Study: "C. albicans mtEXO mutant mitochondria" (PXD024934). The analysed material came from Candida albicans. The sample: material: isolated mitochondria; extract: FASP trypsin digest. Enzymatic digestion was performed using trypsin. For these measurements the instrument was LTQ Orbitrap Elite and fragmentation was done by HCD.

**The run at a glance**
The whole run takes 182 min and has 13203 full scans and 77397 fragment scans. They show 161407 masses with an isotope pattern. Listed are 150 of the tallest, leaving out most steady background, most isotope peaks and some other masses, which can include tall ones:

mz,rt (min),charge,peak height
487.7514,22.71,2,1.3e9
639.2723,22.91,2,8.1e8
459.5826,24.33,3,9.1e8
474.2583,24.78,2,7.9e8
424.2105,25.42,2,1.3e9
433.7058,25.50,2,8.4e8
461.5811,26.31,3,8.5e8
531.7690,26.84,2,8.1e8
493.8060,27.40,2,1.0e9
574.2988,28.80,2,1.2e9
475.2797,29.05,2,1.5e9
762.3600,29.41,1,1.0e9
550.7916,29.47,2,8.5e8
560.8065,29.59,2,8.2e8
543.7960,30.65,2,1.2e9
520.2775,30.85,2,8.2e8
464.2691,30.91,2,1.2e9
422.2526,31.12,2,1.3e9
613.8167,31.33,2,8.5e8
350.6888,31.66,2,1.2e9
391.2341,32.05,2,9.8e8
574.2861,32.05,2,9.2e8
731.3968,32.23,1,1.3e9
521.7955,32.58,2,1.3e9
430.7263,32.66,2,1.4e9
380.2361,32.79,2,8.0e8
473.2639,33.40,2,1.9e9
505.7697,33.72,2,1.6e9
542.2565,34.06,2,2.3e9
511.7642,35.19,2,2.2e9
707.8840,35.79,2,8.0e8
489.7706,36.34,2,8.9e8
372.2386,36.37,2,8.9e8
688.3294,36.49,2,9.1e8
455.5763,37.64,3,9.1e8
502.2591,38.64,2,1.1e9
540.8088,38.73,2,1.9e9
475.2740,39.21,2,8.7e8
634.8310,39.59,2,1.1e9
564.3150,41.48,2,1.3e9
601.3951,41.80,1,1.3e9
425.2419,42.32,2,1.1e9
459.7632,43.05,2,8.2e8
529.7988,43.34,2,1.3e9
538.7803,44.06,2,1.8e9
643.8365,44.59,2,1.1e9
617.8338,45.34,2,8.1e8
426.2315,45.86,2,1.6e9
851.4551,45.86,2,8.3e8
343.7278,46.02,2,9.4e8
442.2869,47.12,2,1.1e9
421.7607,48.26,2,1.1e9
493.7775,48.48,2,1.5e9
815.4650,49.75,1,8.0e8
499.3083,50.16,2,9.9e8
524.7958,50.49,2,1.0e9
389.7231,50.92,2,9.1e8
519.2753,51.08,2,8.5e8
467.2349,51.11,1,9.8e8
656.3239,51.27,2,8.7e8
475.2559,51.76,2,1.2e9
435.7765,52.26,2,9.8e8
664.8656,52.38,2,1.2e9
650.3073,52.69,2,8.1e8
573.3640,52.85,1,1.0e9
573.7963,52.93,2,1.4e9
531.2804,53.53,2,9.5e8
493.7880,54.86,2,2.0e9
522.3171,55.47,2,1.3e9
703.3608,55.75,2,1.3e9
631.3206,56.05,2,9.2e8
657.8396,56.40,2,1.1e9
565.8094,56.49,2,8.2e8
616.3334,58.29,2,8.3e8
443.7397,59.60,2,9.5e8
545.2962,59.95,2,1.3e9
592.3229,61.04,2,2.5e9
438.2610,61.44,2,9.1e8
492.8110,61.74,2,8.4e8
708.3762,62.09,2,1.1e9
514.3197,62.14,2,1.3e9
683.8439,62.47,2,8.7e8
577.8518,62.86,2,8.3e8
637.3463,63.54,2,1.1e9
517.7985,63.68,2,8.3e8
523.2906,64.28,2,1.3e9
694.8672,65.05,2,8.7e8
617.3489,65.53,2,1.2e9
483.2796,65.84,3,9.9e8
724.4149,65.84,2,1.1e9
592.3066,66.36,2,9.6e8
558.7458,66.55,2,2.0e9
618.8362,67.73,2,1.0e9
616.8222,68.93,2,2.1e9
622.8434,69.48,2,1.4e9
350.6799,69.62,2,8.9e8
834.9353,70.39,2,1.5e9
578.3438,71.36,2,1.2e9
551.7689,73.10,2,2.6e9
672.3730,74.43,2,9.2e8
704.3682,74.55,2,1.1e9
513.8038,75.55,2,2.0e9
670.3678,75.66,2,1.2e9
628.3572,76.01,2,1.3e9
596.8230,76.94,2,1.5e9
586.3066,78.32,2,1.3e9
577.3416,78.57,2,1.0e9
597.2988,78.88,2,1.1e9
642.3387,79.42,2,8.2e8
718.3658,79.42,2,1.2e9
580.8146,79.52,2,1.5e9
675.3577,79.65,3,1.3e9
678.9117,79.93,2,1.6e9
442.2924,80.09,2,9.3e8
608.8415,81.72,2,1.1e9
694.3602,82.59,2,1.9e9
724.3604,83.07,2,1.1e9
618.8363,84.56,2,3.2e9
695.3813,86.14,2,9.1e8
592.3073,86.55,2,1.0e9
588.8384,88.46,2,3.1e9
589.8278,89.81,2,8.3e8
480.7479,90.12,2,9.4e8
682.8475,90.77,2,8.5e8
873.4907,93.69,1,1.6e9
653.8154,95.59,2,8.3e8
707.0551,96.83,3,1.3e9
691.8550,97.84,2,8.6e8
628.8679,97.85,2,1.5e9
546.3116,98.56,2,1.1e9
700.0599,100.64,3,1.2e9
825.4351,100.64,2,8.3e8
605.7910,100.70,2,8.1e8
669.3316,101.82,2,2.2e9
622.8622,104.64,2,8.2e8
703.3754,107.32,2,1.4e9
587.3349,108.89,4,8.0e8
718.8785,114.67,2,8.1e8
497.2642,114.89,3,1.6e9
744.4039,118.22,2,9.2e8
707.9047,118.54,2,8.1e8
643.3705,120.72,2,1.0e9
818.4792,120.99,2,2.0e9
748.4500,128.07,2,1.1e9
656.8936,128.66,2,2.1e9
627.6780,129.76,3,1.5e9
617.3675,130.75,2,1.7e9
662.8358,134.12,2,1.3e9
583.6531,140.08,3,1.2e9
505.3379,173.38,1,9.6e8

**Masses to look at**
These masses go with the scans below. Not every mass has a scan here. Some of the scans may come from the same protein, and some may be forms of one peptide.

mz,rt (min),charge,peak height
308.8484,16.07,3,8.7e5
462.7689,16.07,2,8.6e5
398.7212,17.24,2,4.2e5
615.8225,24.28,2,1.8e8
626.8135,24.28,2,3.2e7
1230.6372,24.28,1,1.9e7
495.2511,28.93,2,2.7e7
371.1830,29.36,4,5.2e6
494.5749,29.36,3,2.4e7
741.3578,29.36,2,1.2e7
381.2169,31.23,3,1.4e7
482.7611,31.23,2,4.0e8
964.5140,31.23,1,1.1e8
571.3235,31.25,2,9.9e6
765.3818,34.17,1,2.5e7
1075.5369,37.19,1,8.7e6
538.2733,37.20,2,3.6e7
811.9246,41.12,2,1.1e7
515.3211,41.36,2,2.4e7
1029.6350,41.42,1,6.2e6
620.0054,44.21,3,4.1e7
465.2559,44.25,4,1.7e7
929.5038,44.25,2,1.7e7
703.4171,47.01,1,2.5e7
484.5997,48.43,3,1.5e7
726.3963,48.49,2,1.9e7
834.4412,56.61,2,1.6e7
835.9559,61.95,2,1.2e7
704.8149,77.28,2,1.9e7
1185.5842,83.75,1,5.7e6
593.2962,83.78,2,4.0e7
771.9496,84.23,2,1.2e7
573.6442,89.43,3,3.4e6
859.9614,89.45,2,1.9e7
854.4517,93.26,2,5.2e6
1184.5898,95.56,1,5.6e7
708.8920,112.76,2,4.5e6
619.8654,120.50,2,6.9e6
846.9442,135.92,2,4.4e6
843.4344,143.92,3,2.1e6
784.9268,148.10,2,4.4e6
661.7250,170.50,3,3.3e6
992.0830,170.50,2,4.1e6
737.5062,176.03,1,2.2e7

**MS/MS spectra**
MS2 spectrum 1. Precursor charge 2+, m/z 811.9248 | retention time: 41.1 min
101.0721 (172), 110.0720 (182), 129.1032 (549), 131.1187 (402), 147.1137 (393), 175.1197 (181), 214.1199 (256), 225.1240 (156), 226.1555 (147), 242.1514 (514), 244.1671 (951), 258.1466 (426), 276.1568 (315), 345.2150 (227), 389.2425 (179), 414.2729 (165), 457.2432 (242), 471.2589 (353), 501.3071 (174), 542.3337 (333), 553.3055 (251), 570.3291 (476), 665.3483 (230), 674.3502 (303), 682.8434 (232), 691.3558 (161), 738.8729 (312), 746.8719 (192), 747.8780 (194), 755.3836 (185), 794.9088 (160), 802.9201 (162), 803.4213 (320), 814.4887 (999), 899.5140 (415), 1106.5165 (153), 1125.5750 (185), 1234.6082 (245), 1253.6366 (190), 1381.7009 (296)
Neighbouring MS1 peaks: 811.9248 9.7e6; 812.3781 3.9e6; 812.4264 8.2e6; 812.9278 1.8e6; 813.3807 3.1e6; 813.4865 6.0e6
Peptide: LQQQEETINKLEK with a sodium ion in place of a proton (+21.982 Da) (unlocalised)
Probability correct: 90%
What each peak is:
m/z 129.1032: y1-H2O+
m/z 242.1514: b2+
m/z 258.1466: y2-H2O+
m/z 147.1137: y1+
m/z 803.4213: parent-NH3++
m/z 276.1568: y2+
m/z 738.8729: b12++
m/z 674.3502: b11++
m/z 1381.7009: y11+
m/z 1234.6082: b10+
m/z 682.8434: y11-NH3++
m/z 665.3483: b11-H2O++
m/z 746.8719: y12-NH3++
m/z 1253.6366: y10+
m/z 1125.5750: y9+
m/z 755.3836: y12++
m/z 389.2425: y3+
m/z 101.0721: Q immonium
m/z 802.9201: parent-H2O++
m/z 691.3558: y11++
m/z 225.1240: b2-NH3+
m/z 1106.5165: b9+

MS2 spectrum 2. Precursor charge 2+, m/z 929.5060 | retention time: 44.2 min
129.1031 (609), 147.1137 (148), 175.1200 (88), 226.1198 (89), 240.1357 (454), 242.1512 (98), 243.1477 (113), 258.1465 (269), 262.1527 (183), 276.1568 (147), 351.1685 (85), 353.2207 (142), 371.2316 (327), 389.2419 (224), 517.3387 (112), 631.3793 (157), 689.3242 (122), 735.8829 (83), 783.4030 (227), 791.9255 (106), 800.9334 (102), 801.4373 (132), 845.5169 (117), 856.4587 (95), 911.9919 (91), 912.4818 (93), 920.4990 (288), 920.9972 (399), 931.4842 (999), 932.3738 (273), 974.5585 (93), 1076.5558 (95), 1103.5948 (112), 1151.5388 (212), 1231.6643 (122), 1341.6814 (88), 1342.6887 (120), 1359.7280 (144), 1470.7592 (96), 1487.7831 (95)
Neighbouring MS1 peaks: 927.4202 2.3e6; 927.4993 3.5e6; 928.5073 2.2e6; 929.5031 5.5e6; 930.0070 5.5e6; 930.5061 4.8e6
Against scan 1, the neutral mass is about 235.16 Da heavier. The peaks in common include scan 1's y1+, y2+ and y3+. Shifted by that mass, divided by the ion's charge: that scan's b9+ to 1341.6814 (b11+ here), b11++ to 791.9255 (b13++ here), b12++ to 856.4587 (b14++ here).
Peptide: EKLQQQEETINKLEK
Probability correct: 99%
What each peak is:
m/z 129.1031: y1-H2O+
m/z 240.1357: b2-H2O+
m/z 920.9972: parent-NH3++
m/z 371.2316: b3+
m/z 920.4990: parent-H2O++
m/z 258.1465: b2+
m/z 389.2419: y3+
m/z 631.3793: y5+
m/z 147.1137: y1+
m/z 276.1568: y2+
m/z 1359.7280: y11+
m/z 353.2207: b3-H2O+
m/z 801.4373: y13++ iso1
m/z 1231.6643: y10+
m/z 1342.6887: y11-NH3+
m/z 845.5169: y7+
m/z 243.1477: int(NK)
m/z 1103.5948: y9+
m/z 517.3387: y4+
m/z 791.9255: b13++
m/z 800.9334: y13++
m/z 242.1512: int(LQ)
m/z 1470.7592: y12-NH3+
m/z 1487.7831: y12+
m/z 856.4587: b14++
m/z 974.5585: y8+
m/z 1341.6814: b11+
m/z 735.8829: y12-NH3++

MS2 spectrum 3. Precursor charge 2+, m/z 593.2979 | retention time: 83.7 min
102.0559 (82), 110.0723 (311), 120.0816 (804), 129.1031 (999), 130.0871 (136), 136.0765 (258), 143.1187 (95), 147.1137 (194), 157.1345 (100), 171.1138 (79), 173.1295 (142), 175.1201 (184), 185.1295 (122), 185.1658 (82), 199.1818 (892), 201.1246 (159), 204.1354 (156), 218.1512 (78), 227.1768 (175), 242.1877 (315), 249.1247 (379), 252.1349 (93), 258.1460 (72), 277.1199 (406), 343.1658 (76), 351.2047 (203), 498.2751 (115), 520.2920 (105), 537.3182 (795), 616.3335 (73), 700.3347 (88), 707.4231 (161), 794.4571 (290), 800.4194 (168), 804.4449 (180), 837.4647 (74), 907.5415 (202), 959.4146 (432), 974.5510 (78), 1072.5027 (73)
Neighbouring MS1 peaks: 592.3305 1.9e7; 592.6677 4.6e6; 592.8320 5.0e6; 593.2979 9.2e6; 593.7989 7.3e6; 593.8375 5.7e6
Peptide: IIGSDSDFFGK
Probability correct: 99%
What each peak is:
m/z 129.1031: y1-H2O+
m/z 199.1818: a2+
m/z 120.0816: F immonium
m/z 959.4146: y9+
m/z 351.2047: y3+
m/z 147.1137: y1+
m/z 227.1768: b2+
m/z 204.1354: y2+
m/z 130.0871: y1-NH3+
m/z 498.2751: y4+
m/z 700.3347: y6+
m/z 1072.5027: y10+
m/z 258.1460: int(IGS)

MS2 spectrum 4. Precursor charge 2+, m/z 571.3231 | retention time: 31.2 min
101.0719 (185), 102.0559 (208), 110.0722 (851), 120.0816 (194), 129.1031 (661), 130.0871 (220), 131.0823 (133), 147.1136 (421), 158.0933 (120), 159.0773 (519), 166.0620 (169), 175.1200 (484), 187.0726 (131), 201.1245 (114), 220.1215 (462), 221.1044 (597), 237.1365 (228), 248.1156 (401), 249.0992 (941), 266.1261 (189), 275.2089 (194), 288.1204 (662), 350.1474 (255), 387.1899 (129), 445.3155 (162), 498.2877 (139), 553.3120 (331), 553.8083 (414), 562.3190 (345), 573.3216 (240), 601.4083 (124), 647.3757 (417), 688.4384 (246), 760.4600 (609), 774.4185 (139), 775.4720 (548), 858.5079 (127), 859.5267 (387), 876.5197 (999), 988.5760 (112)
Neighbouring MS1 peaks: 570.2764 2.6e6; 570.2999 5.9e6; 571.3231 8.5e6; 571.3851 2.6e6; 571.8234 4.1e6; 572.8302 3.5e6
Peptide: QHTSSSIILR
Probability correct: 99%
What each peak is:
m/z 876.5197: y8+
m/z 249.0992: b2-NH3+
m/z 110.0722: H immonium
m/z 775.4720: y7+
m/z 175.1200: y1+
m/z 248.1156: b2-H2O+
m/z 562.3190: parent-H2O++
m/z 350.1474: b3-NH3+
m/z 688.4384: y6+
m/z 266.1261: b2+
m/z 101.0719: a1+
m/z 498.2877: y9-H2O++
m/z 858.5079: y8-H2O+
m/z 601.4083: y5+
m/z 158.0933: y1-NH3+
m/z 201.1245: int(SI)

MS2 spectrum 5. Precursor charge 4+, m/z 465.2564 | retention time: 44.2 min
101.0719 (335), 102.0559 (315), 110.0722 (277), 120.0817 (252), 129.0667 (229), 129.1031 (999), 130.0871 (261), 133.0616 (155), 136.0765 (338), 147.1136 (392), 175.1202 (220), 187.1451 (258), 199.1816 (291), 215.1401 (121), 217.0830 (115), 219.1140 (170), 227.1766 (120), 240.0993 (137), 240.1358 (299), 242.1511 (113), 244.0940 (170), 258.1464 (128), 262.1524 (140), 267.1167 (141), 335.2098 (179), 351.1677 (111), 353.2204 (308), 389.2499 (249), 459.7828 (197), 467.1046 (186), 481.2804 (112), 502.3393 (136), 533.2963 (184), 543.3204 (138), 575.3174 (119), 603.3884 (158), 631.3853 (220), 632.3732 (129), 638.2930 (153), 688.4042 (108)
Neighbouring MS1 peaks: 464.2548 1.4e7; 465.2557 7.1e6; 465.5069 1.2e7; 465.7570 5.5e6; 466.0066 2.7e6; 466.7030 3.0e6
The same neutral mass as scan 2, at another charge and at about the same time. The peaks in common include that scan's b2+, y1+ and y5+.
Peptide: EKLQQQEETINKLEK
Probability correct: 60%
Close rivals: none of these, probability 40%
What each peak is:
m/z 129.1031: y1-H2O+
m/z 147.1136: y1+
m/z 101.0719: Q immonium
m/z 102.0559: a1+
m/z 353.2204: b3-H2O+
m/z 240.1358: b2-H2O+
m/z 130.0871: y1-NH3+
m/z 631.3853: y5+
m/z 258.1464: b2+
m/z 481.2804: b4-H2O+

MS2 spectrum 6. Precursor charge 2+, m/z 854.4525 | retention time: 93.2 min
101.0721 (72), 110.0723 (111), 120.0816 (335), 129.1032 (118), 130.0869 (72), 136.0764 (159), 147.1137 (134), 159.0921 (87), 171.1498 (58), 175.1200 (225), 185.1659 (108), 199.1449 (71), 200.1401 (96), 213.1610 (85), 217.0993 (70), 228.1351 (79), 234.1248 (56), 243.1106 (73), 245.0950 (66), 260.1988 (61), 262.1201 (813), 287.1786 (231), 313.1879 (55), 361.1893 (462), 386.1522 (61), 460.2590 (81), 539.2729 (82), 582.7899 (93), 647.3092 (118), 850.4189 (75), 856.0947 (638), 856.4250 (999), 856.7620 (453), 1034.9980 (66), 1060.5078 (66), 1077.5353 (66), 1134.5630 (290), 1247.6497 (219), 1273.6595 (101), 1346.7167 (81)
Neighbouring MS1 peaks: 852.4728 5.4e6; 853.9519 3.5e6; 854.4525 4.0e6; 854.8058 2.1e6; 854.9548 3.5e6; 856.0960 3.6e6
Peptide: FNVVLGC[+57.0215]NQSSQLIK at M+1
Probability correct: 99%
What each peak is:
m/z 262.1201: b2+
m/z 361.1893: b3+
m/z 120.0816: F immonium
m/z 1134.5630: y10+
m/z 1247.6497: y11+
m/z 147.1137: y1+
m/z 129.1032: y1-H2O+
m/z 185.1659: int(VL-CO)
m/z 213.1610: int(VL)
m/z 539.2729: y9++
m/z 460.2590: b4+
m/z 1346.7167: y12+
m/z 243.1106: int(NQ)
m/z 130.0869: y1-NH3+
m/z 101.0721: Q immonium
m/z 199.1449: int(VV)
m/z 245.0950: b2-NH3+
m/z 1060.5078: y9-NH3+
m/z 1077.5353: y9+
m/z 260.1988: y2+
m/z 171.1498: int(VV-CO)
m/z 234.1248: a2+
m/z 313.1879: int(NVV)

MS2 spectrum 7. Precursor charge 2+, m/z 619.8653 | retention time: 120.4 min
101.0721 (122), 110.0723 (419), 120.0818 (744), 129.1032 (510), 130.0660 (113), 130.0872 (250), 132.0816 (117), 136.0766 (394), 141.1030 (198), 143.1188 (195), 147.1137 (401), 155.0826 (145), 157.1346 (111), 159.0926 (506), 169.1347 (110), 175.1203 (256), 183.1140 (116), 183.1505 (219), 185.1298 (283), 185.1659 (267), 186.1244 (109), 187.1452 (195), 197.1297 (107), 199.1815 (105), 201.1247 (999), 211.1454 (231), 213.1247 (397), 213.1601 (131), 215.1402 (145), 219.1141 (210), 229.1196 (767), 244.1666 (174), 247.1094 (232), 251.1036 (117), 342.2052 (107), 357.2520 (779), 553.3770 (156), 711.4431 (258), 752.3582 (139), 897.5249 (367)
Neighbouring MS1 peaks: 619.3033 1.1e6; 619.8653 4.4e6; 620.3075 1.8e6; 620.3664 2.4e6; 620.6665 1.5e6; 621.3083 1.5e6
Peptide: DLIWGTPVPLK
Probability correct: 99%
What each peak is:
m/z 201.1247: a2+
m/z 357.2520: y3+
m/z 229.1196: b2+
m/z 129.1032: y1-H2O+
m/z 159.0926: W immonium
m/z 147.1137: y1+
m/z 897.5249: y8+
m/z 711.4431: y7+
m/z 130.0872: y1-NH3+
m/z 211.1454: int(PL)
m/z 183.1505: int(PL-CO)
m/z 553.3770: y5+
m/z 169.1347: int(PV-CO)
m/z 342.2052: b3+
m/z 197.1297: int(PV)

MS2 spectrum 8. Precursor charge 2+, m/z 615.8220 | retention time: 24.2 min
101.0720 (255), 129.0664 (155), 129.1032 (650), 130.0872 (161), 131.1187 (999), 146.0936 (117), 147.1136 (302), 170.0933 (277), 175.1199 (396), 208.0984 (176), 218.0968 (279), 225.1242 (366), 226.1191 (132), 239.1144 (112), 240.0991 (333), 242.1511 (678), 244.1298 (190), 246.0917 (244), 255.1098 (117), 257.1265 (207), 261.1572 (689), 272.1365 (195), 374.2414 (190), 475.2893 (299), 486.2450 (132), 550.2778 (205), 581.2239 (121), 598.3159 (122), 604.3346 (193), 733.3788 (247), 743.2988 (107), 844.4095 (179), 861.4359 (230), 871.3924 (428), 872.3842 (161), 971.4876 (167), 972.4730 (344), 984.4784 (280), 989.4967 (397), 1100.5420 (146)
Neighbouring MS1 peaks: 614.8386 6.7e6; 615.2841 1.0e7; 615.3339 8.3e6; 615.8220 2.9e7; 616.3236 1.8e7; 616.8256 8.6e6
Against scan 1, this peptide measures about 392.21 Da lighter. The peaks in common include that scan's b2+ and y1+. Shifted by that mass: scan 1's y9+ to 733.3788 (y6+ here), y10+ to 861.4359 (y7+ here), y11+ to 989.4967 (y8+ here).
Peptide: LQQQEETINK
Probability correct: 99%
What each peak is:
m/z 261.1572: y2+
m/z 242.1511: b2+
m/z 129.1032: y1-H2O+
m/z 989.4967: y8+
m/z 225.1242: b2-NH3+
m/z 972.4730: y8-NH3+
m/z 147.1136: y1+
m/z 475.2893: y4+
m/z 101.0720: Q immonium
m/z 733.3788: y6+
m/z 861.4359: y7+
m/z 257.1265: int(QQ)
m/z 550.2778: y9-H2O++
m/z 604.3346: y5+
m/z 374.2414: y3+
m/z 244.1298: y2-NH3+
m/z 844.4095: y7-NH3+
m/z 971.4876: y8-H2O+
m/z 130.0872: y1-NH3+
m/z 486.2450: y8-H2O++

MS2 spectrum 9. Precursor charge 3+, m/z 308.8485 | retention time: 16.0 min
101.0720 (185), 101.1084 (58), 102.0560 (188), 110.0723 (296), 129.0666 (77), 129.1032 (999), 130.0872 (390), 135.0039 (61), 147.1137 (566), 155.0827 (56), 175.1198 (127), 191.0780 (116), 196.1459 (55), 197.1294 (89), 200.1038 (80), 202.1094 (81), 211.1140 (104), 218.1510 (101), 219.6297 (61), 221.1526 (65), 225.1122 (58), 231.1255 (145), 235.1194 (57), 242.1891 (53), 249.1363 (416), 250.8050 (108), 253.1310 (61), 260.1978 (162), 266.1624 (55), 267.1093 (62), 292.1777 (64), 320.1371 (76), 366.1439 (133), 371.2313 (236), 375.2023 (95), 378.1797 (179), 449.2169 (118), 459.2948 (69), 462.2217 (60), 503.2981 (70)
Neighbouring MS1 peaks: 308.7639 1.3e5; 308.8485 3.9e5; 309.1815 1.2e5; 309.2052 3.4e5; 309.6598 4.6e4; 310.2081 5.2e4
Peptide: KHEAAQLK
Probability correct: 95%
What each peak is:
m/z 129.1032: y1-H2O+
m/z 147.1137: y1+
m/z 249.1363: b2-NH3+
m/z 130.0872: y1-NH3+
m/z 110.0723: H immonium
m/z 371.2313: y3-NH3+
m/z 102.0560: E immonium
m/z 101.0720: Q immonium
m/z 378.1797: b3-NH3+
m/z 260.1978: y2+
m/z 449.2169: b4-NH3+
m/z 200.1038: int(AQ)
m/z 459.2948: y4+
m/z 267.1093: int(HE)
m/z 101.1084: a1+
m/z 225.1122: b4-NH3++
m/z 266.1624: b2+

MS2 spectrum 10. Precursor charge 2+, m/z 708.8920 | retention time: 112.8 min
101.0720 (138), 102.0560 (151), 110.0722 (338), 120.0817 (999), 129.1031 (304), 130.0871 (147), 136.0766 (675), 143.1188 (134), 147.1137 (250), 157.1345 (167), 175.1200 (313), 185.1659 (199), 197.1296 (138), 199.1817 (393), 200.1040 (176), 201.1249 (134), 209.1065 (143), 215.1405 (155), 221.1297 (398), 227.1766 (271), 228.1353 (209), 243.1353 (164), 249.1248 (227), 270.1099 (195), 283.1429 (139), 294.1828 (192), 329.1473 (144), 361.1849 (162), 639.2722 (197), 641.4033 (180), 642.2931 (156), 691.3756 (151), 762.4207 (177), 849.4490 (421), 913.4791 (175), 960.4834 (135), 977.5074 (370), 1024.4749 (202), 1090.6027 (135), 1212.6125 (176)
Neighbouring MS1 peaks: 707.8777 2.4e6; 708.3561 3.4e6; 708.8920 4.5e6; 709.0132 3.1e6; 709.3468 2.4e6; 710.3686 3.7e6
Peptide: SGFELIEPNAIVK
Probability correct: 60%
Close rivals: none of these, probability 40%
What each peak is:
m/z 120.0817: F immonium
m/z 129.1031: y1-H2O+
m/z 147.1137: y1+
m/z 641.4033: y6+
m/z 102.0560: E immonium
m/z 130.0871: y1-NH3+

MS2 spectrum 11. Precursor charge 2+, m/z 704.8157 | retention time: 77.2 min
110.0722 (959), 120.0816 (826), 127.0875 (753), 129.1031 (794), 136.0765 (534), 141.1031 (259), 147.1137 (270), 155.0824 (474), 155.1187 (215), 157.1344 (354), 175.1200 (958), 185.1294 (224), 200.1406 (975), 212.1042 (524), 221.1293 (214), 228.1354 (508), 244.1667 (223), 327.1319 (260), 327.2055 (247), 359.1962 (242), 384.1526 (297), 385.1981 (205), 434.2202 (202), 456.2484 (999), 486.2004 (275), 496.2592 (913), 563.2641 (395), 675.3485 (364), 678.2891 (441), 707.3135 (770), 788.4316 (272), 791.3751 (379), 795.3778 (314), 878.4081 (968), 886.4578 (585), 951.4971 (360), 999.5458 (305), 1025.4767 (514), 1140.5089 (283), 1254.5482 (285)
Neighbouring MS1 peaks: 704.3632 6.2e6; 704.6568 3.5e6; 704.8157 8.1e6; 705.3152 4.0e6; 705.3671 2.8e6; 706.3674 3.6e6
Peptide: GPNDFSLDEMQR
Probability correct: 99%
What each peak is:
m/z 878.4081: y7+
m/z 175.1200: y1+
m/z 120.0816: F immonium
m/z 127.0875: a2+
m/z 1025.4767: y8+
m/z 155.0824: b2+
m/z 678.2891: y5+
m/z 563.2641: y4+
m/z 791.3751: y6+
m/z 384.1526: b4+
m/z 1254.5482: y10+
m/z 1140.5089: y9+
m/z 327.1319: int(PND)
m/z 434.2202: y3+

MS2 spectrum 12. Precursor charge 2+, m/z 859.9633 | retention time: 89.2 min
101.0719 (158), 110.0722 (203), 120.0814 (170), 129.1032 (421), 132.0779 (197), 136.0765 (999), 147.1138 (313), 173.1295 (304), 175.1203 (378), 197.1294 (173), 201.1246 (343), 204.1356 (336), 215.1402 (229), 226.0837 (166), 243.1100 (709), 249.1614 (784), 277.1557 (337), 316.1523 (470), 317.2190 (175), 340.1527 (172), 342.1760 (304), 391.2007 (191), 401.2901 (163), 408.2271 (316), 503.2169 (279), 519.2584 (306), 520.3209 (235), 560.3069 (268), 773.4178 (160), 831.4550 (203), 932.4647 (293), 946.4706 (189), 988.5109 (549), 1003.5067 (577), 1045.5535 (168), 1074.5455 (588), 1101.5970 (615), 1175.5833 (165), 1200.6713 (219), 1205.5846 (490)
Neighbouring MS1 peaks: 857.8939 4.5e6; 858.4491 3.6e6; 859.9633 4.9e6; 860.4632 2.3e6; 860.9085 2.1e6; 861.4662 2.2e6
Peptide: YINQVLSQNVDQLGK
Probability correct: 99%
What each peak is:
m/z 136.0765: Y immonium
m/z 249.1614: a2+
m/z 1101.5970: y10+
m/z 988.5109: y9+
m/z 129.1032: y1-H2O+
m/z 277.1557: b2+
m/z 204.1356: y2+
m/z 147.1138: y1+
m/z 519.2584: b4+
m/z 560.3069: y5+
m/z 1200.6713: y11+
m/z 391.2007: b3+
m/z 317.2190: y3+
m/z 773.4178: y7+
m/z 101.0719: Q immonium

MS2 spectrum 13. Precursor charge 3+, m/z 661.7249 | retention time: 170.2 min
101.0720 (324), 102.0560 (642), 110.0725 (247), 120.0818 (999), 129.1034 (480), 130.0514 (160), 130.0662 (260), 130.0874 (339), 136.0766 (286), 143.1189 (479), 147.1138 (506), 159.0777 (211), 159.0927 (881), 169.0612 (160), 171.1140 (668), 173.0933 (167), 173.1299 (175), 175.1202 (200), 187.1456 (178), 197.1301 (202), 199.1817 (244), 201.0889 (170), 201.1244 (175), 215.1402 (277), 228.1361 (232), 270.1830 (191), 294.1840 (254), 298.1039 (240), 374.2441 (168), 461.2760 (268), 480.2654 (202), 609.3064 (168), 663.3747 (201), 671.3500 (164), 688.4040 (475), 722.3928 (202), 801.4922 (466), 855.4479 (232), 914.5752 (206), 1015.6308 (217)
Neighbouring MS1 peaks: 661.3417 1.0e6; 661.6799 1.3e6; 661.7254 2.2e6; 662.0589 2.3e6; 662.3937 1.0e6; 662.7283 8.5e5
Peptide: VAVATNDLALTLINLSNLK
Probability correct: 99%
What each peak is:
m/z 171.1140: b2+
m/z 147.1138: y1+
m/z 129.1034: y1-H2O+
m/z 143.1189: a2+
m/z 688.4040: y6+
m/z 801.4922: y7+
m/z 130.0874: y1-NH3+
m/z 461.2760: y4+
m/z 1015.6308: y9+
m/z 914.5752: y8+
m/z 270.1830: b3+
m/z 374.2441: y3+

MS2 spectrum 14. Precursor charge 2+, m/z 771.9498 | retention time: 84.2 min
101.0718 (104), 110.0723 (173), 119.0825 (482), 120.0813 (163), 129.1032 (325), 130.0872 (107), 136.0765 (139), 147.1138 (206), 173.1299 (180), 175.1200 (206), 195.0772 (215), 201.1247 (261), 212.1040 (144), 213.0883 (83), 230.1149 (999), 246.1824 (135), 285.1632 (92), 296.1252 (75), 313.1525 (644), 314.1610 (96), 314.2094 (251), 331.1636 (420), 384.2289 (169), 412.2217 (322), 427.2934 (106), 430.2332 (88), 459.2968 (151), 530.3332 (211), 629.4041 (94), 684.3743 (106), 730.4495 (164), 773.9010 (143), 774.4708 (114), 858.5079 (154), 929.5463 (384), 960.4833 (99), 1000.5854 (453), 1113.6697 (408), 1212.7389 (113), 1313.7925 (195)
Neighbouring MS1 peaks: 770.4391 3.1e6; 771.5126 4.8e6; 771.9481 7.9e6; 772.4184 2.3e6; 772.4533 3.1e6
Peptide: TQTVLAAQTVANVVK
Probability correct: 99%
What each peak is:
m/z 230.1149: b2+
m/z 313.1525: b3-H2O+
m/z 1000.5854: y10+
m/z 331.1636: b3+
m/z 1113.6697: y11+
m/z 929.5463: y9+
m/z 129.1032: y1-H2O+
m/z 412.2217: b4-H2O+
m/z 201.1247: int(TV)
m/z 314.2094: int(TVL)
m/z 530.3332: y5+
m/z 147.1138: y1+
m/z 1313.7925: y13+
m/z 173.1299: int(TV-CO)
m/z 384.2289: int(LAAQ)
m/z 730.4495: y7+
m/z 858.5079: y8+
m/z 459.2968: y4+
m/z 212.1040: b2-H2O+
m/z 246.1824: y2+
m/z 1212.7389: y12+
m/z 130.0872: y1-NH3+
m/z 101.0718: Q immonium
m/z 629.4041: y6+
m/z 430.2332: b4+
m/z 213.0883: b2-NH3+

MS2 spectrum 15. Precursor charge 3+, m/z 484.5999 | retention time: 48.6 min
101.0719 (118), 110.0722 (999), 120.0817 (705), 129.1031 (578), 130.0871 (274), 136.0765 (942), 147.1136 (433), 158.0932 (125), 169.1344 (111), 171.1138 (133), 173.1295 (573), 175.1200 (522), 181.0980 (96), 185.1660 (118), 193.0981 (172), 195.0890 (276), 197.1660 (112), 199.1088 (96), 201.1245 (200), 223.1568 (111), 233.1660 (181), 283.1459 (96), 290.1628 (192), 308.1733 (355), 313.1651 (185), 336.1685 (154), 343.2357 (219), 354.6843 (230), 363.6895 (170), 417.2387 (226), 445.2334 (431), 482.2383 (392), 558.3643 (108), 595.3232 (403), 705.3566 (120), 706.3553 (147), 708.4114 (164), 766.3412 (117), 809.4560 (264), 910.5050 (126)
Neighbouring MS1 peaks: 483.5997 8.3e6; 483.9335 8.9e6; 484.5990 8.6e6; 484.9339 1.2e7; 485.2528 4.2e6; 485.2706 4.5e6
Peptide: HGIHPTTIISGYR
Probability correct: 99%
What each peak is:
m/z 110.0722: H immonium
m/z 136.0765: Y immonium
m/z 173.1295: int(IS-CO)
m/z 175.1200: y1+
m/z 445.2334: b4+
m/z 595.3232: y5+
m/z 482.2383: y4+
m/z 308.1733: b3+
m/z 195.0890: b2+
m/z 809.4560: y7+
m/z 417.2387: a4+
m/z 201.1245: int(IS)
m/z 290.1628: b3-H2O+
m/z 313.1651: b6-H2O++
m/z 363.6895: b7-H2O++
m/z 708.4114: y6+
m/z 336.1685: int(HPT)
m/z 171.1138: int(GI)
m/z 910.5050: y8+
m/z 158.0932: y1-NH3+
m/z 199.1088: int(PT)
m/z 181.0980: int(PT-H2O)

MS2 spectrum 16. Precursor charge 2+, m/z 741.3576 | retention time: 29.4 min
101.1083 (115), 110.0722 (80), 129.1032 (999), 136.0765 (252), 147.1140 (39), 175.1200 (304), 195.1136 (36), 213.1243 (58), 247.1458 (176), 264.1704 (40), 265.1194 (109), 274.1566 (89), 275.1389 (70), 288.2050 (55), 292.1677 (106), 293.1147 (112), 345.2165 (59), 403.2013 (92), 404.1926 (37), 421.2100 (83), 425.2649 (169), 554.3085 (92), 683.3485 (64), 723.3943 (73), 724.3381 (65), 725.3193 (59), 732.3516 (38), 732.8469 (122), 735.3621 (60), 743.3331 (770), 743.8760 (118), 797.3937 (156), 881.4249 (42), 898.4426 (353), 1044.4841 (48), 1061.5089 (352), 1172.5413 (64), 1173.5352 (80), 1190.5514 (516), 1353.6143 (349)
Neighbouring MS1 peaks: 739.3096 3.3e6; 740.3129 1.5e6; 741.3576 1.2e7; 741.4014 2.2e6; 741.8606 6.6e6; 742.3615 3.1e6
Peptide: KYEYTNEEHLR
Probability correct: 99%
What each peak is:
m/z 1190.5514: y9+
m/z 898.4426: y7+
m/z 1061.5089: y8+
m/z 1353.6143: y10+
m/z 175.1200: y1+
m/z 136.0765: Y immonium
m/z 425.2649: y3+
m/z 797.3937: y6+
m/z 732.8469: parent-NH3++
m/z 101.1083: a1+
m/z 293.1147: int(YE)
m/z 265.1194: int(YT)
m/z 292.1677: b2+
m/z 403.2013: b3-H2O+
m/z 554.3085: y4+
m/z 274.1566: b2-H2O+
m/z 421.2100: b3+
m/z 110.0722: H immonium
m/z 1173.5352: y9-NH3+
m/z 275.1389: b2-NH3+
m/z 683.3485: y5+
m/z 1172.5413: y9-H2O+
m/z 288.2050: y2+
m/z 1044.4841: y8-NH3+
m/z 881.4249: y7-NH3+
m/z 264.1704: a2+
m/z 732.3516: parent-H2O++

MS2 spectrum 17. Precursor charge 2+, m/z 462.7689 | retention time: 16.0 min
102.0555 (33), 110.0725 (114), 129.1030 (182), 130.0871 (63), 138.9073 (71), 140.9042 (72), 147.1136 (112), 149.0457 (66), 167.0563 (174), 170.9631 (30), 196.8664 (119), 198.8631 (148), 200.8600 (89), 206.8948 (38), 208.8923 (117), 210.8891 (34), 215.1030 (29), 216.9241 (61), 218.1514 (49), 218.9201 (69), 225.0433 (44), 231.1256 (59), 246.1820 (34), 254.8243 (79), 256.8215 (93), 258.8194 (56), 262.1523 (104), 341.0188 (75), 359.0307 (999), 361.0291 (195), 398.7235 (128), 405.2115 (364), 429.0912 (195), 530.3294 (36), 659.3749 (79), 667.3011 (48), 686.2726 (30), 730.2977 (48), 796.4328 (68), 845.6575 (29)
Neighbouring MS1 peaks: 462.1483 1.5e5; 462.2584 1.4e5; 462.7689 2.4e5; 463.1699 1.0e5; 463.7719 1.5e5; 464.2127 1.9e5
Peptide: KHEAAQLK
Probability correct: 90%
What each peak is:
m/z 129.1030: y1-H2O+
m/z 398.7235: y7++
m/z 110.0725: H immonium
m/z 147.1136: y1+
m/z 659.3749: y6+
m/z 796.4328: y7+
m/z 130.0871: y1-NH3+
m/z 530.3294: y5+
m/z 102.0555: E immonium

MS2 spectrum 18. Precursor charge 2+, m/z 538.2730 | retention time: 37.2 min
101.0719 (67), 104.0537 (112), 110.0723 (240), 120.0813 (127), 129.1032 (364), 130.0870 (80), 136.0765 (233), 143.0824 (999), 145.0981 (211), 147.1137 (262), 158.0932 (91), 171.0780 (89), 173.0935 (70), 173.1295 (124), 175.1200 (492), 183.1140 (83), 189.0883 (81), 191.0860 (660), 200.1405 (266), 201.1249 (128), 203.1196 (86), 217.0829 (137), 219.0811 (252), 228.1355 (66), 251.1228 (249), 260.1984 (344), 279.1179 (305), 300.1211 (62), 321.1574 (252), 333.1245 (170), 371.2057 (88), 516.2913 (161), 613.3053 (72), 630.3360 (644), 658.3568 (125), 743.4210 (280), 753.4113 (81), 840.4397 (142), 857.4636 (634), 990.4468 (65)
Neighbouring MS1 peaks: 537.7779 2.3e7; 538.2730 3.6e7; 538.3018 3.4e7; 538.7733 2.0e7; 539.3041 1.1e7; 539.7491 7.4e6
Peptide: SMNINNNIR
Probability correct: 99%
What each peak is:
m/z 191.0860: a2+
m/z 630.3360: y5+
m/z 857.4636: y7+
m/z 175.1200: y1+
m/z 743.4210: y6+
m/z 200.1405: int(NI-CO)
m/z 219.0811: b2+
m/z 333.1245: b3+
m/z 516.2913: y4+
m/z 840.4397: y7-NH3+
m/z 104.0537: M immonium
m/z 158.0932: y1-NH3+
m/z 613.3053: y5-NH3+
m/z 228.1355: int(NI)

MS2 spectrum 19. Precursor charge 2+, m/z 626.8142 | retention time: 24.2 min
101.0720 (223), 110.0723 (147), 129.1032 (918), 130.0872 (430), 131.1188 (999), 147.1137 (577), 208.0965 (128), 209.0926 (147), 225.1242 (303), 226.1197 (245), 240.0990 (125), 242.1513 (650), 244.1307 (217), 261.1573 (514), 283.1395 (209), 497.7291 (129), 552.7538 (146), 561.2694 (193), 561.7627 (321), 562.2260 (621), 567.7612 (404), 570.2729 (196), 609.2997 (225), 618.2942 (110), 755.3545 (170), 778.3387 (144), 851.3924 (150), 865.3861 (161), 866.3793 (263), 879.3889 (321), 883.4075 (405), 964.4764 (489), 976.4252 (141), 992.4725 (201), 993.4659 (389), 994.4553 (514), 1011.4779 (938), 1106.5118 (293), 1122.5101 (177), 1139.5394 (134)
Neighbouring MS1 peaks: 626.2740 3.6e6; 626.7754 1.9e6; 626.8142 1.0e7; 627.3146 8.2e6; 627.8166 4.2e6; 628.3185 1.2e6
Against scan 8, this peptide measures about 21.98 Da heavier. The peaks in common include scan 8's b2+, y1+ and y2+. Shifted by that mass: that scan's y6+ to 755.3545, y8+ to 1011.4779.
Peptide: LQQQEETINK with a sodium ion in place of a proton (+21.982 Da); the site is not settled
Probability correct: 90%
What each peak is:
m/z 1011.4779: y8+
m/z 129.1032: y1-H2O+
m/z 242.1513: b2+
m/z 147.1137: y1+
m/z 994.4553: y8-NH3+
m/z 261.1573: y2+
m/z 964.4764: a8+
m/z 130.0872: y1-NH3+
m/z 993.4659: y8-H2O+
m/z 561.7627: y9-NH3++
m/z 879.3889: b7+
m/z 225.1242: b2-NH3+
m/z 1106.5118: b9+
m/z 101.0720: Q immonium
m/z 244.1307: y2-NH3+
m/z 992.4725: b8+
m/z 570.2729: y9++
m/z 561.2694: y9-H2O++
m/z 1122.5101: y9-NH3+
m/z 755.3545: y6+
m/z 851.3924: a7+
m/z 778.3387: b6+
m/z 1139.5394: y9+
m/z 497.7291: y8-NH3++

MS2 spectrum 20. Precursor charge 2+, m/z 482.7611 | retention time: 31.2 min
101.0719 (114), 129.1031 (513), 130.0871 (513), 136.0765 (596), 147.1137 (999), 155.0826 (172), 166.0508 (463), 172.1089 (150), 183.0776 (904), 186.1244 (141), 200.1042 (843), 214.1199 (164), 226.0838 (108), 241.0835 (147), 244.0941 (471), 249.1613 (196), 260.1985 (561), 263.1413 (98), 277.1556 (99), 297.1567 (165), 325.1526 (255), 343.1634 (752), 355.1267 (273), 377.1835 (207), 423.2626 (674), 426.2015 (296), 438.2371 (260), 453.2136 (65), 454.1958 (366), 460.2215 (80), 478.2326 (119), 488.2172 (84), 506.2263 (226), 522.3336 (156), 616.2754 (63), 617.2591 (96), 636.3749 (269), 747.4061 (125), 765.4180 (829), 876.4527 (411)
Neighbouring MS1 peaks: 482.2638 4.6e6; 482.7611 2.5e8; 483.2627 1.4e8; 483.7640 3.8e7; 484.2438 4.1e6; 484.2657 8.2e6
Peptide: AQENVYIK
Probability correct: 99%
What each peak is:
m/z 147.1137: y1+
m/z 183.0776: b2-NH3+
m/z 200.1042: b2+
m/z 765.4180: y6+
m/z 343.1634: int(ENV)
m/z 423.2626: y3+
m/z 136.0765: Y immonium
m/z 260.1985: y2+
m/z 129.1031: y1-H2O+
m/z 130.0871: y1-NH3+
m/z 244.0941: int(EN)
m/z 876.4527: y7-NH3+
m/z 636.3749: y5+
m/z 438.2371: y7-H2O++
m/z 325.1526: int(ENV-H2O)
m/z 506.2263: int(ENVY)
m/z 377.1835: int(NVY)
m/z 249.1613: int(YI-CO)
m/z 214.1199: int(NV)
m/z 522.3336: y4+
m/z 172.1089: a2+
m/z 186.1244: int(NV-CO)
m/z 747.4061: y6-H2O+
m/z 101.0719: Q immonium
m/z 226.0838: int(EN-H2O)
m/z 277.1556: int(YI)
m/z 263.1413: int(VY)

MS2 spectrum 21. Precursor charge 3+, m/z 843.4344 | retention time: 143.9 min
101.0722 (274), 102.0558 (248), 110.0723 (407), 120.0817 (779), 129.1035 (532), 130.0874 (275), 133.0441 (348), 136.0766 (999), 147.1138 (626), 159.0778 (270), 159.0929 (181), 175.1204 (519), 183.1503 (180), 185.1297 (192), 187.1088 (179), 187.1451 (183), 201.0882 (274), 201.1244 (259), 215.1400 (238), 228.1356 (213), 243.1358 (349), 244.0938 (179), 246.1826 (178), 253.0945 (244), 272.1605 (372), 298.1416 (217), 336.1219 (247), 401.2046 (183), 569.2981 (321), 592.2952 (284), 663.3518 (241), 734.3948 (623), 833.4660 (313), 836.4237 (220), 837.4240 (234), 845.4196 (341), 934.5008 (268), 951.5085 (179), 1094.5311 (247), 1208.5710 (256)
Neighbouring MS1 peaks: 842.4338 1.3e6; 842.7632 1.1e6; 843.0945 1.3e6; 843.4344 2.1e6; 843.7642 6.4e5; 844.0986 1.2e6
Peptide: SALESVLVDGYALNC[+57.0215]TVASQAMVK at M+2
Probability correct: 90%
What each peak is:
m/z 136.0766: Y immonium
m/z 147.1138: y1+
m/z 734.3948: y7+
m/z 129.1035: y1-H2O+
m/z 272.1605: b3+
m/z 243.1358: int(LE)
m/z 133.0441: C(cam) immonium
m/z 569.2981: b6-H2O+
m/z 833.4660: y8+
m/z 130.0874: y1-NH3+
m/z 101.0722: Q immonium
m/z 159.0778: b2+
m/z 934.5008: y9+
m/z 201.1244: int(TV)
m/z 1208.5710: y11+
m/z 102.0558: E immonium
m/z 1094.5311: y10+
m/z 336.1219: int(DGY)
m/z 663.3518: y6+
m/z 215.1400: int(LE-CO)
m/z 228.1356: int(LN)
m/z 185.1297: int(AL)
m/z 401.2046: b4+
m/z 187.1088: int(SV)
m/z 246.1826: y2+

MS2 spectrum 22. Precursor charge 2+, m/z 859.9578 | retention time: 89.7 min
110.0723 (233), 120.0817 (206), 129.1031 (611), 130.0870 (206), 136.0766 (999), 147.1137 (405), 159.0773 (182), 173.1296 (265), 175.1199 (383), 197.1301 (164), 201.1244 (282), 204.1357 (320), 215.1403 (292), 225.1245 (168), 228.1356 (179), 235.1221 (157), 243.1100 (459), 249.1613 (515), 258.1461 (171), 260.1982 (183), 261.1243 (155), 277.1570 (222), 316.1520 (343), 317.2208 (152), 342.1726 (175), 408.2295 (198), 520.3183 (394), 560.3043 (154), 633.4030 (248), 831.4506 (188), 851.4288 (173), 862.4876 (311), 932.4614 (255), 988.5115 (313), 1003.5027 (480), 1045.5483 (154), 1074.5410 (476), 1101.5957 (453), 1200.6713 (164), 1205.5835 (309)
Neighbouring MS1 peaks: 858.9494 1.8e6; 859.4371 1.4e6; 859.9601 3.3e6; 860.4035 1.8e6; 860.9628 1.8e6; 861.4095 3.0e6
Same precursor as scan 12. Shared peaks include scan 12's b2+, y1+, y2+, y3+, y5+, y9+, y10+ and y11+.
Peptide: YINQVLSQNVDQLGK
Probability correct: 99%
What each peak is:
m/z 136.0766: Y immonium
m/z 129.1031: y1-H2O+
m/z 249.1613: a2+
m/z 1101.5957: y10+
m/z 147.1137: y1+
m/z 204.1357: y2+
m/z 988.5115: y9+
m/z 277.1570: b2+
m/z 130.0870: y1-NH3+
m/z 1200.6713: y11+
m/z 560.3043: y5+
m/z 317.2208: y3+
Looks chimeric with: ELDSAMAGDNC[+57.0215]GVLLR/2 at m/z 860.91, with y1+ 175.1199, y7+ 831.4506, y9+ 1003.5027, y10+ 1074.5410, y11+ 1205.5835

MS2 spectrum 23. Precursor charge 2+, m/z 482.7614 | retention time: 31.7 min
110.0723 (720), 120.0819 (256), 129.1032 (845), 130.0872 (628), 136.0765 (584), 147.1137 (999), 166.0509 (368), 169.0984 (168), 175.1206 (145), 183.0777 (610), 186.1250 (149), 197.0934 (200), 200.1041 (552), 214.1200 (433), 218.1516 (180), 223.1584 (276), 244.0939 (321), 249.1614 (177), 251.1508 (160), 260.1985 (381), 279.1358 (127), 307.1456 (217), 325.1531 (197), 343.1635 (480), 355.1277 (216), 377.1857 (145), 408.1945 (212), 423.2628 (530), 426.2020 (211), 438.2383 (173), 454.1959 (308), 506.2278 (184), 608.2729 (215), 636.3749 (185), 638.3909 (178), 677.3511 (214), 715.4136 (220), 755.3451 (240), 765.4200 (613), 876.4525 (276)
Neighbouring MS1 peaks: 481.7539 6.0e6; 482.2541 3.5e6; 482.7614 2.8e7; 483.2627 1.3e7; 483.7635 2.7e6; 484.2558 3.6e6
Same precursor as scan 20. Recurring here: scan 20's b2+, y1+, y2+, y3+, y5+ and y6+.
Peptide: AQENVYIK
Probability correct: 99%
What each peak is:
m/z 147.1137: y1+
m/z 129.1032: y1-H2O+
m/z 130.0872: y1-NH3+
m/z 765.4200: y6+
m/z 183.0777: b2-NH3+
m/z 136.0765: Y immonium
m/z 200.1041: b2+
m/z 423.2628: y3+
m/z 343.1635: int(ENV)
m/z 214.1200: int(NV)
m/z 260.1985: y2+
m/z 244.0939: int(EN)
m/z 876.4525: y7-NH3+
m/z 325.1531: int(ENV-H2O)
m/z 636.3749: y5+
m/z 506.2278: int(ENVY)
m/z 438.2383: y7-H2O++
m/z 186.1250: int(NV-CO)
m/z 377.1857: int(NVY)

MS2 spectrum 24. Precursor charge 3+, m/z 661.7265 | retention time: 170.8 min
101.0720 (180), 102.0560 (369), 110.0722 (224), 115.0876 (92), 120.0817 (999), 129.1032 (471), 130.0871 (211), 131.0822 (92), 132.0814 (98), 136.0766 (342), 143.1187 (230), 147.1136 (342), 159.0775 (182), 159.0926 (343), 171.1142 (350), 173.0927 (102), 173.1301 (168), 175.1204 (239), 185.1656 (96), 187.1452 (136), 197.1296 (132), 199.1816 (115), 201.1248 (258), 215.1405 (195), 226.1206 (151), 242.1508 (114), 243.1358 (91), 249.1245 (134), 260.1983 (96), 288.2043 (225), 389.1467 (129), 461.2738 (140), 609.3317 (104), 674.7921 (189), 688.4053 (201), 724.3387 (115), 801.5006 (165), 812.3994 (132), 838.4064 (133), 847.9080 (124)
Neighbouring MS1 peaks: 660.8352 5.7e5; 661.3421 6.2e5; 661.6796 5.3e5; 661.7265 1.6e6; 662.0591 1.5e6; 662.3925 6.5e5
Same precursor as scan 13. Recurring here: scan 13's b2+, y1+, y4+ and y6+.
Peptide: VAVATNDLALTLINLSNLK
Probability correct: 90%
What each peak is:
m/z 129.1032: y1-H2O+
m/z 171.1142: b2+
m/z 147.1136: y1+
m/z 143.1187: a2+
m/z 130.0871: y1-NH3+
m/z 688.4053: y6+
m/z 461.2738: y4+
m/z 260.1983: y2+

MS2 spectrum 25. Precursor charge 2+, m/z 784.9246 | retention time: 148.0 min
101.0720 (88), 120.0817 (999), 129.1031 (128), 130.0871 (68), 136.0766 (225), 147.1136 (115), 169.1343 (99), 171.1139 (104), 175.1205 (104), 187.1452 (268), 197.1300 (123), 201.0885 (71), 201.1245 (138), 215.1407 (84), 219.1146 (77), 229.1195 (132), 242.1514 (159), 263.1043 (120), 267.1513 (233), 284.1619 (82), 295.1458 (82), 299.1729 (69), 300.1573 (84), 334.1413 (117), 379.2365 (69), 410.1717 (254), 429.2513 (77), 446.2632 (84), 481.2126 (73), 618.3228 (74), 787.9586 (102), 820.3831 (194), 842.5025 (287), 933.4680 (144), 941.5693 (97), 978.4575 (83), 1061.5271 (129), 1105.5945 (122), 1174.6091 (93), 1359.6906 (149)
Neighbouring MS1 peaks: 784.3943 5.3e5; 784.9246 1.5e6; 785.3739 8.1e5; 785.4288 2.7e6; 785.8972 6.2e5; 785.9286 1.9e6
Peptide: FFDFAVPVSIVAEK
Probability correct: 90%
What each peak is:
m/z 120.0817: F immonium
m/z 842.5025: y8+
m/z 410.1717: b3+
m/z 267.1513: a2+
m/z 129.1031: y1-H2O+
m/z 334.1413: int(DFA)
m/z 147.1136: y1+
m/z 941.5693: y9+
m/z 300.1573: int(VAE)
m/z 446.2632: y4+
m/z 284.1619: int(PVS)
m/z 295.1458: b2+
m/z 481.2126: int(FDFA)
m/z 130.0871: y1-NH3+

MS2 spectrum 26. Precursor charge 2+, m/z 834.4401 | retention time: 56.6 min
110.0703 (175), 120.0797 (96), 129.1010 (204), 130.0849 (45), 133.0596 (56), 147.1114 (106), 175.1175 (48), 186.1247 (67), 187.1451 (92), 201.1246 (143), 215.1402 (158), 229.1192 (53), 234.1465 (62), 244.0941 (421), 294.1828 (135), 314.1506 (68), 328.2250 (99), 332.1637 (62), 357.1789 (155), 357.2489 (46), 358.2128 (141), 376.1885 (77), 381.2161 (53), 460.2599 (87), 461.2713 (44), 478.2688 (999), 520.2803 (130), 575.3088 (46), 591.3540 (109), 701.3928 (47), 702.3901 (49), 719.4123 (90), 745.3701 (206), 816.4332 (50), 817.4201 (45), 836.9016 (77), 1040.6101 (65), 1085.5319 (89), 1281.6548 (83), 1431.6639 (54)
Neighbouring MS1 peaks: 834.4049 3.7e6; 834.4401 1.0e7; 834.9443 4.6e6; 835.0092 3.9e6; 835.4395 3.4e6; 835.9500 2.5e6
Peptide: TILVAGGGGEGNNGIPNK
Probability correct: 60%
Close rivals: none of these, probability 40%
What each peak is:
m/z 129.1010: y1-H2O+
m/z 215.1402: b2+
m/z 358.2128: y3+
m/z 147.1114: y1+
m/z 328.2250: b3+
m/z 187.1451: a2+
m/z 130.0849: y1-NH3+

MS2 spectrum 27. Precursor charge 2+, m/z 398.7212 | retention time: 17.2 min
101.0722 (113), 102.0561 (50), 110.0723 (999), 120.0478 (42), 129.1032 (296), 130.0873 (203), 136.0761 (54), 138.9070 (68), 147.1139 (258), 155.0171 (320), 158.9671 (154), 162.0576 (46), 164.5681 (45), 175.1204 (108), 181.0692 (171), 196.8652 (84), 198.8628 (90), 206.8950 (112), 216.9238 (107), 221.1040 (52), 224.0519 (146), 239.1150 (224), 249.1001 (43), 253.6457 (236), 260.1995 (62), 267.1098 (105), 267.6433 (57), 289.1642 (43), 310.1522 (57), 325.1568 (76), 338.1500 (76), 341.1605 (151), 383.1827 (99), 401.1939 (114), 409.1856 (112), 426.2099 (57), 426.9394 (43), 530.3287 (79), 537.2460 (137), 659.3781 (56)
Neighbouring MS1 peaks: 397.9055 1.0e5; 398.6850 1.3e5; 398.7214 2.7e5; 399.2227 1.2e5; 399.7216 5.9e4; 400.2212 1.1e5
Compared with scan 17, this peptide measures about 128.10 Da lighter. Shared peaks include that scan's y1+, y5+ and y6+.
Peptide: HEAAQLK
Probability correct: 99%
What each peak is:
m/z 110.0723: H immonium
m/z 129.1032: y1-H2O+
m/z 147.1139: y1+
m/z 239.1150: a2+
m/z 130.0873: y1-NH3+
m/z 537.2460: b5+
m/z 101.0722: Q immonium
m/z 409.1856: b4+
m/z 267.1098: b2+
m/z 530.3287: y5+
m/z 338.1500: b3+
m/z 260.1995: y2+
m/z 310.1522: a3+
m/z 659.3781: y6+
m/z 102.0561: E immonium
m/z 249.1001: b2-H2O+

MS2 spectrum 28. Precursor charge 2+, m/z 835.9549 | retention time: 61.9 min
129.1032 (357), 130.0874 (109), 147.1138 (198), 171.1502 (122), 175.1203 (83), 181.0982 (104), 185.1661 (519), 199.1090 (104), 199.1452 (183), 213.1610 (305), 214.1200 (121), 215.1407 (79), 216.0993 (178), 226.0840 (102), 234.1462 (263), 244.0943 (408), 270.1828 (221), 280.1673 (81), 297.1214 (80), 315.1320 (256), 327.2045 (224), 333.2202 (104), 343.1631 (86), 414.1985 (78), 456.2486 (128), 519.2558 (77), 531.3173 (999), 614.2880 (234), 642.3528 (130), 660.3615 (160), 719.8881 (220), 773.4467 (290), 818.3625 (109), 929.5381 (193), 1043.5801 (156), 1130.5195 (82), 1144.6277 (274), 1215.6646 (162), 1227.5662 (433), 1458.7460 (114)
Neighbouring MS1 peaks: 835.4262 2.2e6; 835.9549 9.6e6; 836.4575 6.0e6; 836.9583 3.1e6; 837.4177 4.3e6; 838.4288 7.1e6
Peptide: IVNEATNGVLEPTVSK
Probability correct: 99%
What each peak is:
m/z 531.3173: y5+
m/z 185.1661: a2+
m/z 244.0943: int(NE)
m/z 129.1032: y1-H2O+
m/z 213.1610: b2+
m/z 773.4467: y7+
m/z 1144.6277: y11+
m/z 234.1462: y2+
m/z 315.1320: int(NEA)
m/z 327.2045: b3+
m/z 270.1828: int(GVL)
m/z 147.1138: y1+
m/z 929.5381: y9+
m/z 216.0993: int(TN)
m/z 1215.6646: y12+
m/z 660.3615: y6+
m/z 1043.5801: y10+
m/z 642.3528: y6-H2O+
m/z 456.2486: b4+
m/z 214.1200: int(VN)
m/z 1458.7460: y14+
m/z 130.0874: y1-NH3+
m/z 181.0982: int(PT-H2O)
m/z 199.1090: int(PT)
m/z 226.0840: int(NE-H2O)
m/z 343.1631: int(VNE)
m/z 297.1214: int(NEA-H2O)
m/z 414.1985: int(VNEA)

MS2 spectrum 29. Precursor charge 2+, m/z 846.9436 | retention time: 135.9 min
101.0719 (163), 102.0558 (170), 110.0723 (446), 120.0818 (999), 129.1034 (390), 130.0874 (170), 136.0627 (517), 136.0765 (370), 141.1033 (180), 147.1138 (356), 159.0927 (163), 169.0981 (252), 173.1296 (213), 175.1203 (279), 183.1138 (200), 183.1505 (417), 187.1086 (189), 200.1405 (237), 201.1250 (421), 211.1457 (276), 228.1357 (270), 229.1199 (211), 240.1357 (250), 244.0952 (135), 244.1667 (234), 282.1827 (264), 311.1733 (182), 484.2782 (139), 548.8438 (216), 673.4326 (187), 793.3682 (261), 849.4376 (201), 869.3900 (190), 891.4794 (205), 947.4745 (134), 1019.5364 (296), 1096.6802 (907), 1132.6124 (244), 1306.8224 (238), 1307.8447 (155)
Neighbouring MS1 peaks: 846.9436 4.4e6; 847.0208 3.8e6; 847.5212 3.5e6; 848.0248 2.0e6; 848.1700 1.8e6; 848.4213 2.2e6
Peptide: LNEGFIQFNDLLNR
Probability correct: 90%
What each peak is:
m/z 120.0818: F immonium
m/z 1019.5364: y8+
m/z 175.1203: y1+
m/z 228.1357: b2+
m/z 1132.6124: y9+
m/z 200.1405: a2+
m/z 891.4794: y7+
m/z 102.0558: E immonium
m/z 101.0719: Q immonium
Looks chimeric with: LSVSPIPAAALGGSLVLK/2 at m/z 847.02, with y1+ 147.1138, b2+ 201.1250, b5+ 484.2782, y7+ 673.4326, y12+ 1096.6802, y14+ 1306.8224

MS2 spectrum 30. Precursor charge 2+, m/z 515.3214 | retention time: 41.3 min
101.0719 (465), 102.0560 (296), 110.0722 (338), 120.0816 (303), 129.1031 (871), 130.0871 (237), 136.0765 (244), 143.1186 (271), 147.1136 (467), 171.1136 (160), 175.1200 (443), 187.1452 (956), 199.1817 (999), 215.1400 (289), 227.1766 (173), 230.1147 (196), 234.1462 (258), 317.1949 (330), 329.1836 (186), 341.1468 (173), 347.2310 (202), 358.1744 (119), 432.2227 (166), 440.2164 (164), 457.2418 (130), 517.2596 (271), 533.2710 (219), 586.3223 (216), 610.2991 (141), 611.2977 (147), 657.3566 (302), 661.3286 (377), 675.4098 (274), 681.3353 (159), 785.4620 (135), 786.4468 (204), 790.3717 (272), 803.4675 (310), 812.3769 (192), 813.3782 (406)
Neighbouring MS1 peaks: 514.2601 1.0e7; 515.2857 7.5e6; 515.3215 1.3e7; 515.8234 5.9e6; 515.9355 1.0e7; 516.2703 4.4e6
Peptide: IIQTQVISK
Probability correct: 90%
What each peak is:
m/z 199.1817: a2+
m/z 129.1031: y1-H2O+
m/z 147.1136: y1+
m/z 101.0719: Q immonium
m/z 803.4675: y7+
m/z 215.1400: y4-NH3++
m/z 675.4098: y6+
m/z 234.1462: y2+
m/z 130.0871: y1-NH3+
m/z 786.4468: y7-NH3+
m/z 347.2310: y3+
m/z 329.1836: int(TQV)
m/z 227.1766: b2+
m/z 785.4620: y7-H2O+
m/z 457.2418: int(QTQV)
m/z 358.1744: int(QTQ)

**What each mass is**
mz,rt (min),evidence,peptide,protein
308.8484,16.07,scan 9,KHEAAQLK,"ATPase inhibitor, mitochondrial (A0A1D8PD97)"
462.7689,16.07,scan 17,KHEAAQLK,"ATPase inhibitor, mitochondrial (A0A1D8PD97)"
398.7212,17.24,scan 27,HEAAQLK,"ATPase inhibitor, mitochondrial (A0A1D8PD97)"
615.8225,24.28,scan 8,LQQQEETINK,"ATPase inhibitor, mitochondrial (A0A1D8PD97)"
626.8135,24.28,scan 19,LQQQEETINK with a sodium ion in place of a proton (+21.982 Da); the site is not settled,"ATPase inhibitor, mitochondrial (A0A1D8PD97)"
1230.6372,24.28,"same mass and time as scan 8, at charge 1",LQQQEETINK,"ATPase inhibitor, mitochondrial (A0A1D8PD97)"
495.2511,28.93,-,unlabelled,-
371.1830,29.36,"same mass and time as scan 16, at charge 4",KYEYTNEEHLR,SEC12
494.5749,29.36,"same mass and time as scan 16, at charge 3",KYEYTNEEHLR,SEC12
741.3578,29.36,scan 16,KYEYTNEEHLR,SEC12
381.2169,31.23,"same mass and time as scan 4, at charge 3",QHTSSSIILR,TCP1
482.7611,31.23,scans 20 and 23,AQENVYIK,"ATPase inhibitor, mitochondrial (A0A1D8PD97)"
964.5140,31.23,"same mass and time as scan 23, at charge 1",AQENVYIK,"ATPase inhibitor, mitochondrial (A0A1D8PD97)"
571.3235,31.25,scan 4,QHTSSSIILR,TCP1
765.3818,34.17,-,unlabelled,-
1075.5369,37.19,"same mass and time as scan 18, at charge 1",SMNINNNIR,SEC12
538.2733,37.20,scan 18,SMNINNNIR,SEC12
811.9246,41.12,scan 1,"LQQQEETINKLEK and a sodium ion in place of a proton (+21.982 Da), position not fixed by the fragments","ATPase inhibitor, mitochondrial (A0A1D8PD97)"
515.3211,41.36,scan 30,IIQTQVISK,SEC12
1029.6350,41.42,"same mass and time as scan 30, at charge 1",IIQTQVISK,SEC12
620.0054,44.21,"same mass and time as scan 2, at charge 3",EKLQQQEETINKLEK,"ATPase inhibitor, mitochondrial (A0A1D8PD97)"
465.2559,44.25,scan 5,EKLQQQEETINKLEK (uncertain),"ATPase inhibitor, mitochondrial (A0A1D8PD97), if the peptide is right"
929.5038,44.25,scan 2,EKLQQQEETINKLEK,"ATPase inhibitor, mitochondrial (A0A1D8PD97)"
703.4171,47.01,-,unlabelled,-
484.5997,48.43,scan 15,HGIHPTTIISGYR,TCP1
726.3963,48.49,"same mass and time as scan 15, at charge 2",HGIHPTTIISGYR,TCP1
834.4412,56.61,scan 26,TILVAGGGGEGNNGIPNK (uncertain),"SEC12, if the peptide is right"
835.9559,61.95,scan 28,IVNEATNGVLEPTVSK,TCP1
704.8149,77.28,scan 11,GPNDFSLDEMQR,TCP1
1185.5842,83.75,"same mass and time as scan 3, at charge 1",IIGSDSDFFGK,TCP1
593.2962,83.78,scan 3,IIGSDSDFFGK,TCP1
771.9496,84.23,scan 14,TQTVLAAQTVANVVK,TCP1
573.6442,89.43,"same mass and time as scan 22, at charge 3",YINQVLSQNVDQLGK,TCP1
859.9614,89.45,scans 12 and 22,YINQVLSQNVDQLGK,TCP1
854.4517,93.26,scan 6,FNVVLGC[+57.0215]NQSSQLIK at M+1,SEC12
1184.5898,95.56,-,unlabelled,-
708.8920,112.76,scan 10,SGFELIEPNAIVK (uncertain),"MES1, if the peptide is right"
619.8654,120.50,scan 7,DLIWGTPVPLK,MES1
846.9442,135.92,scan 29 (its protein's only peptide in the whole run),LNEGFIQFNDLLNR,SEC20 (rests on one peptide)
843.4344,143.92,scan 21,SALESVLVDGYALNC[+57.0215]TVASQAMVK at M+2,TCP1
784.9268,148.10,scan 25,FFDFAVPVSIVAEK,SEC12
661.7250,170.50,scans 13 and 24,VAVATNDLALTLINLSNLK,SEC12
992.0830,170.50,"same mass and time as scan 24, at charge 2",VAVATNDLALTLINLSNLK,SEC12
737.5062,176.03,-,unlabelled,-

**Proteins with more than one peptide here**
- Scans 1, 2, 8, 9, 17, 19, 20, 23 and 27: 6 peptides of ATPase inhibitor, mitochondrial (CAALFM_C104360CA, A0A1D8PD97). These scans cover residues 41-56 and 60-74 of its 83 residues. Scan 5 may belong here too.
- Scans 3, 4, 11, 12, 14, 15, 21, 22 and 28: 8 peptides of T-complex protein 1 subunit alpha (TCP1, Q59QB7). These scans cover residues 24-38, 115-127, 136-150, 165-175, 209-232, 374-395 and 504-519 of its 554 residues.
- Scans 6, 13, 16, 18, 24, 25 and 30: 6 peptides of Guanine nucleotide-exchange factor SEC12 (SEC12, A0A1D8PPP9). These scans cover residues 88-122, 272-280, 294-312 and 400-413 of its 841 residues. Scan 26 may belong here too.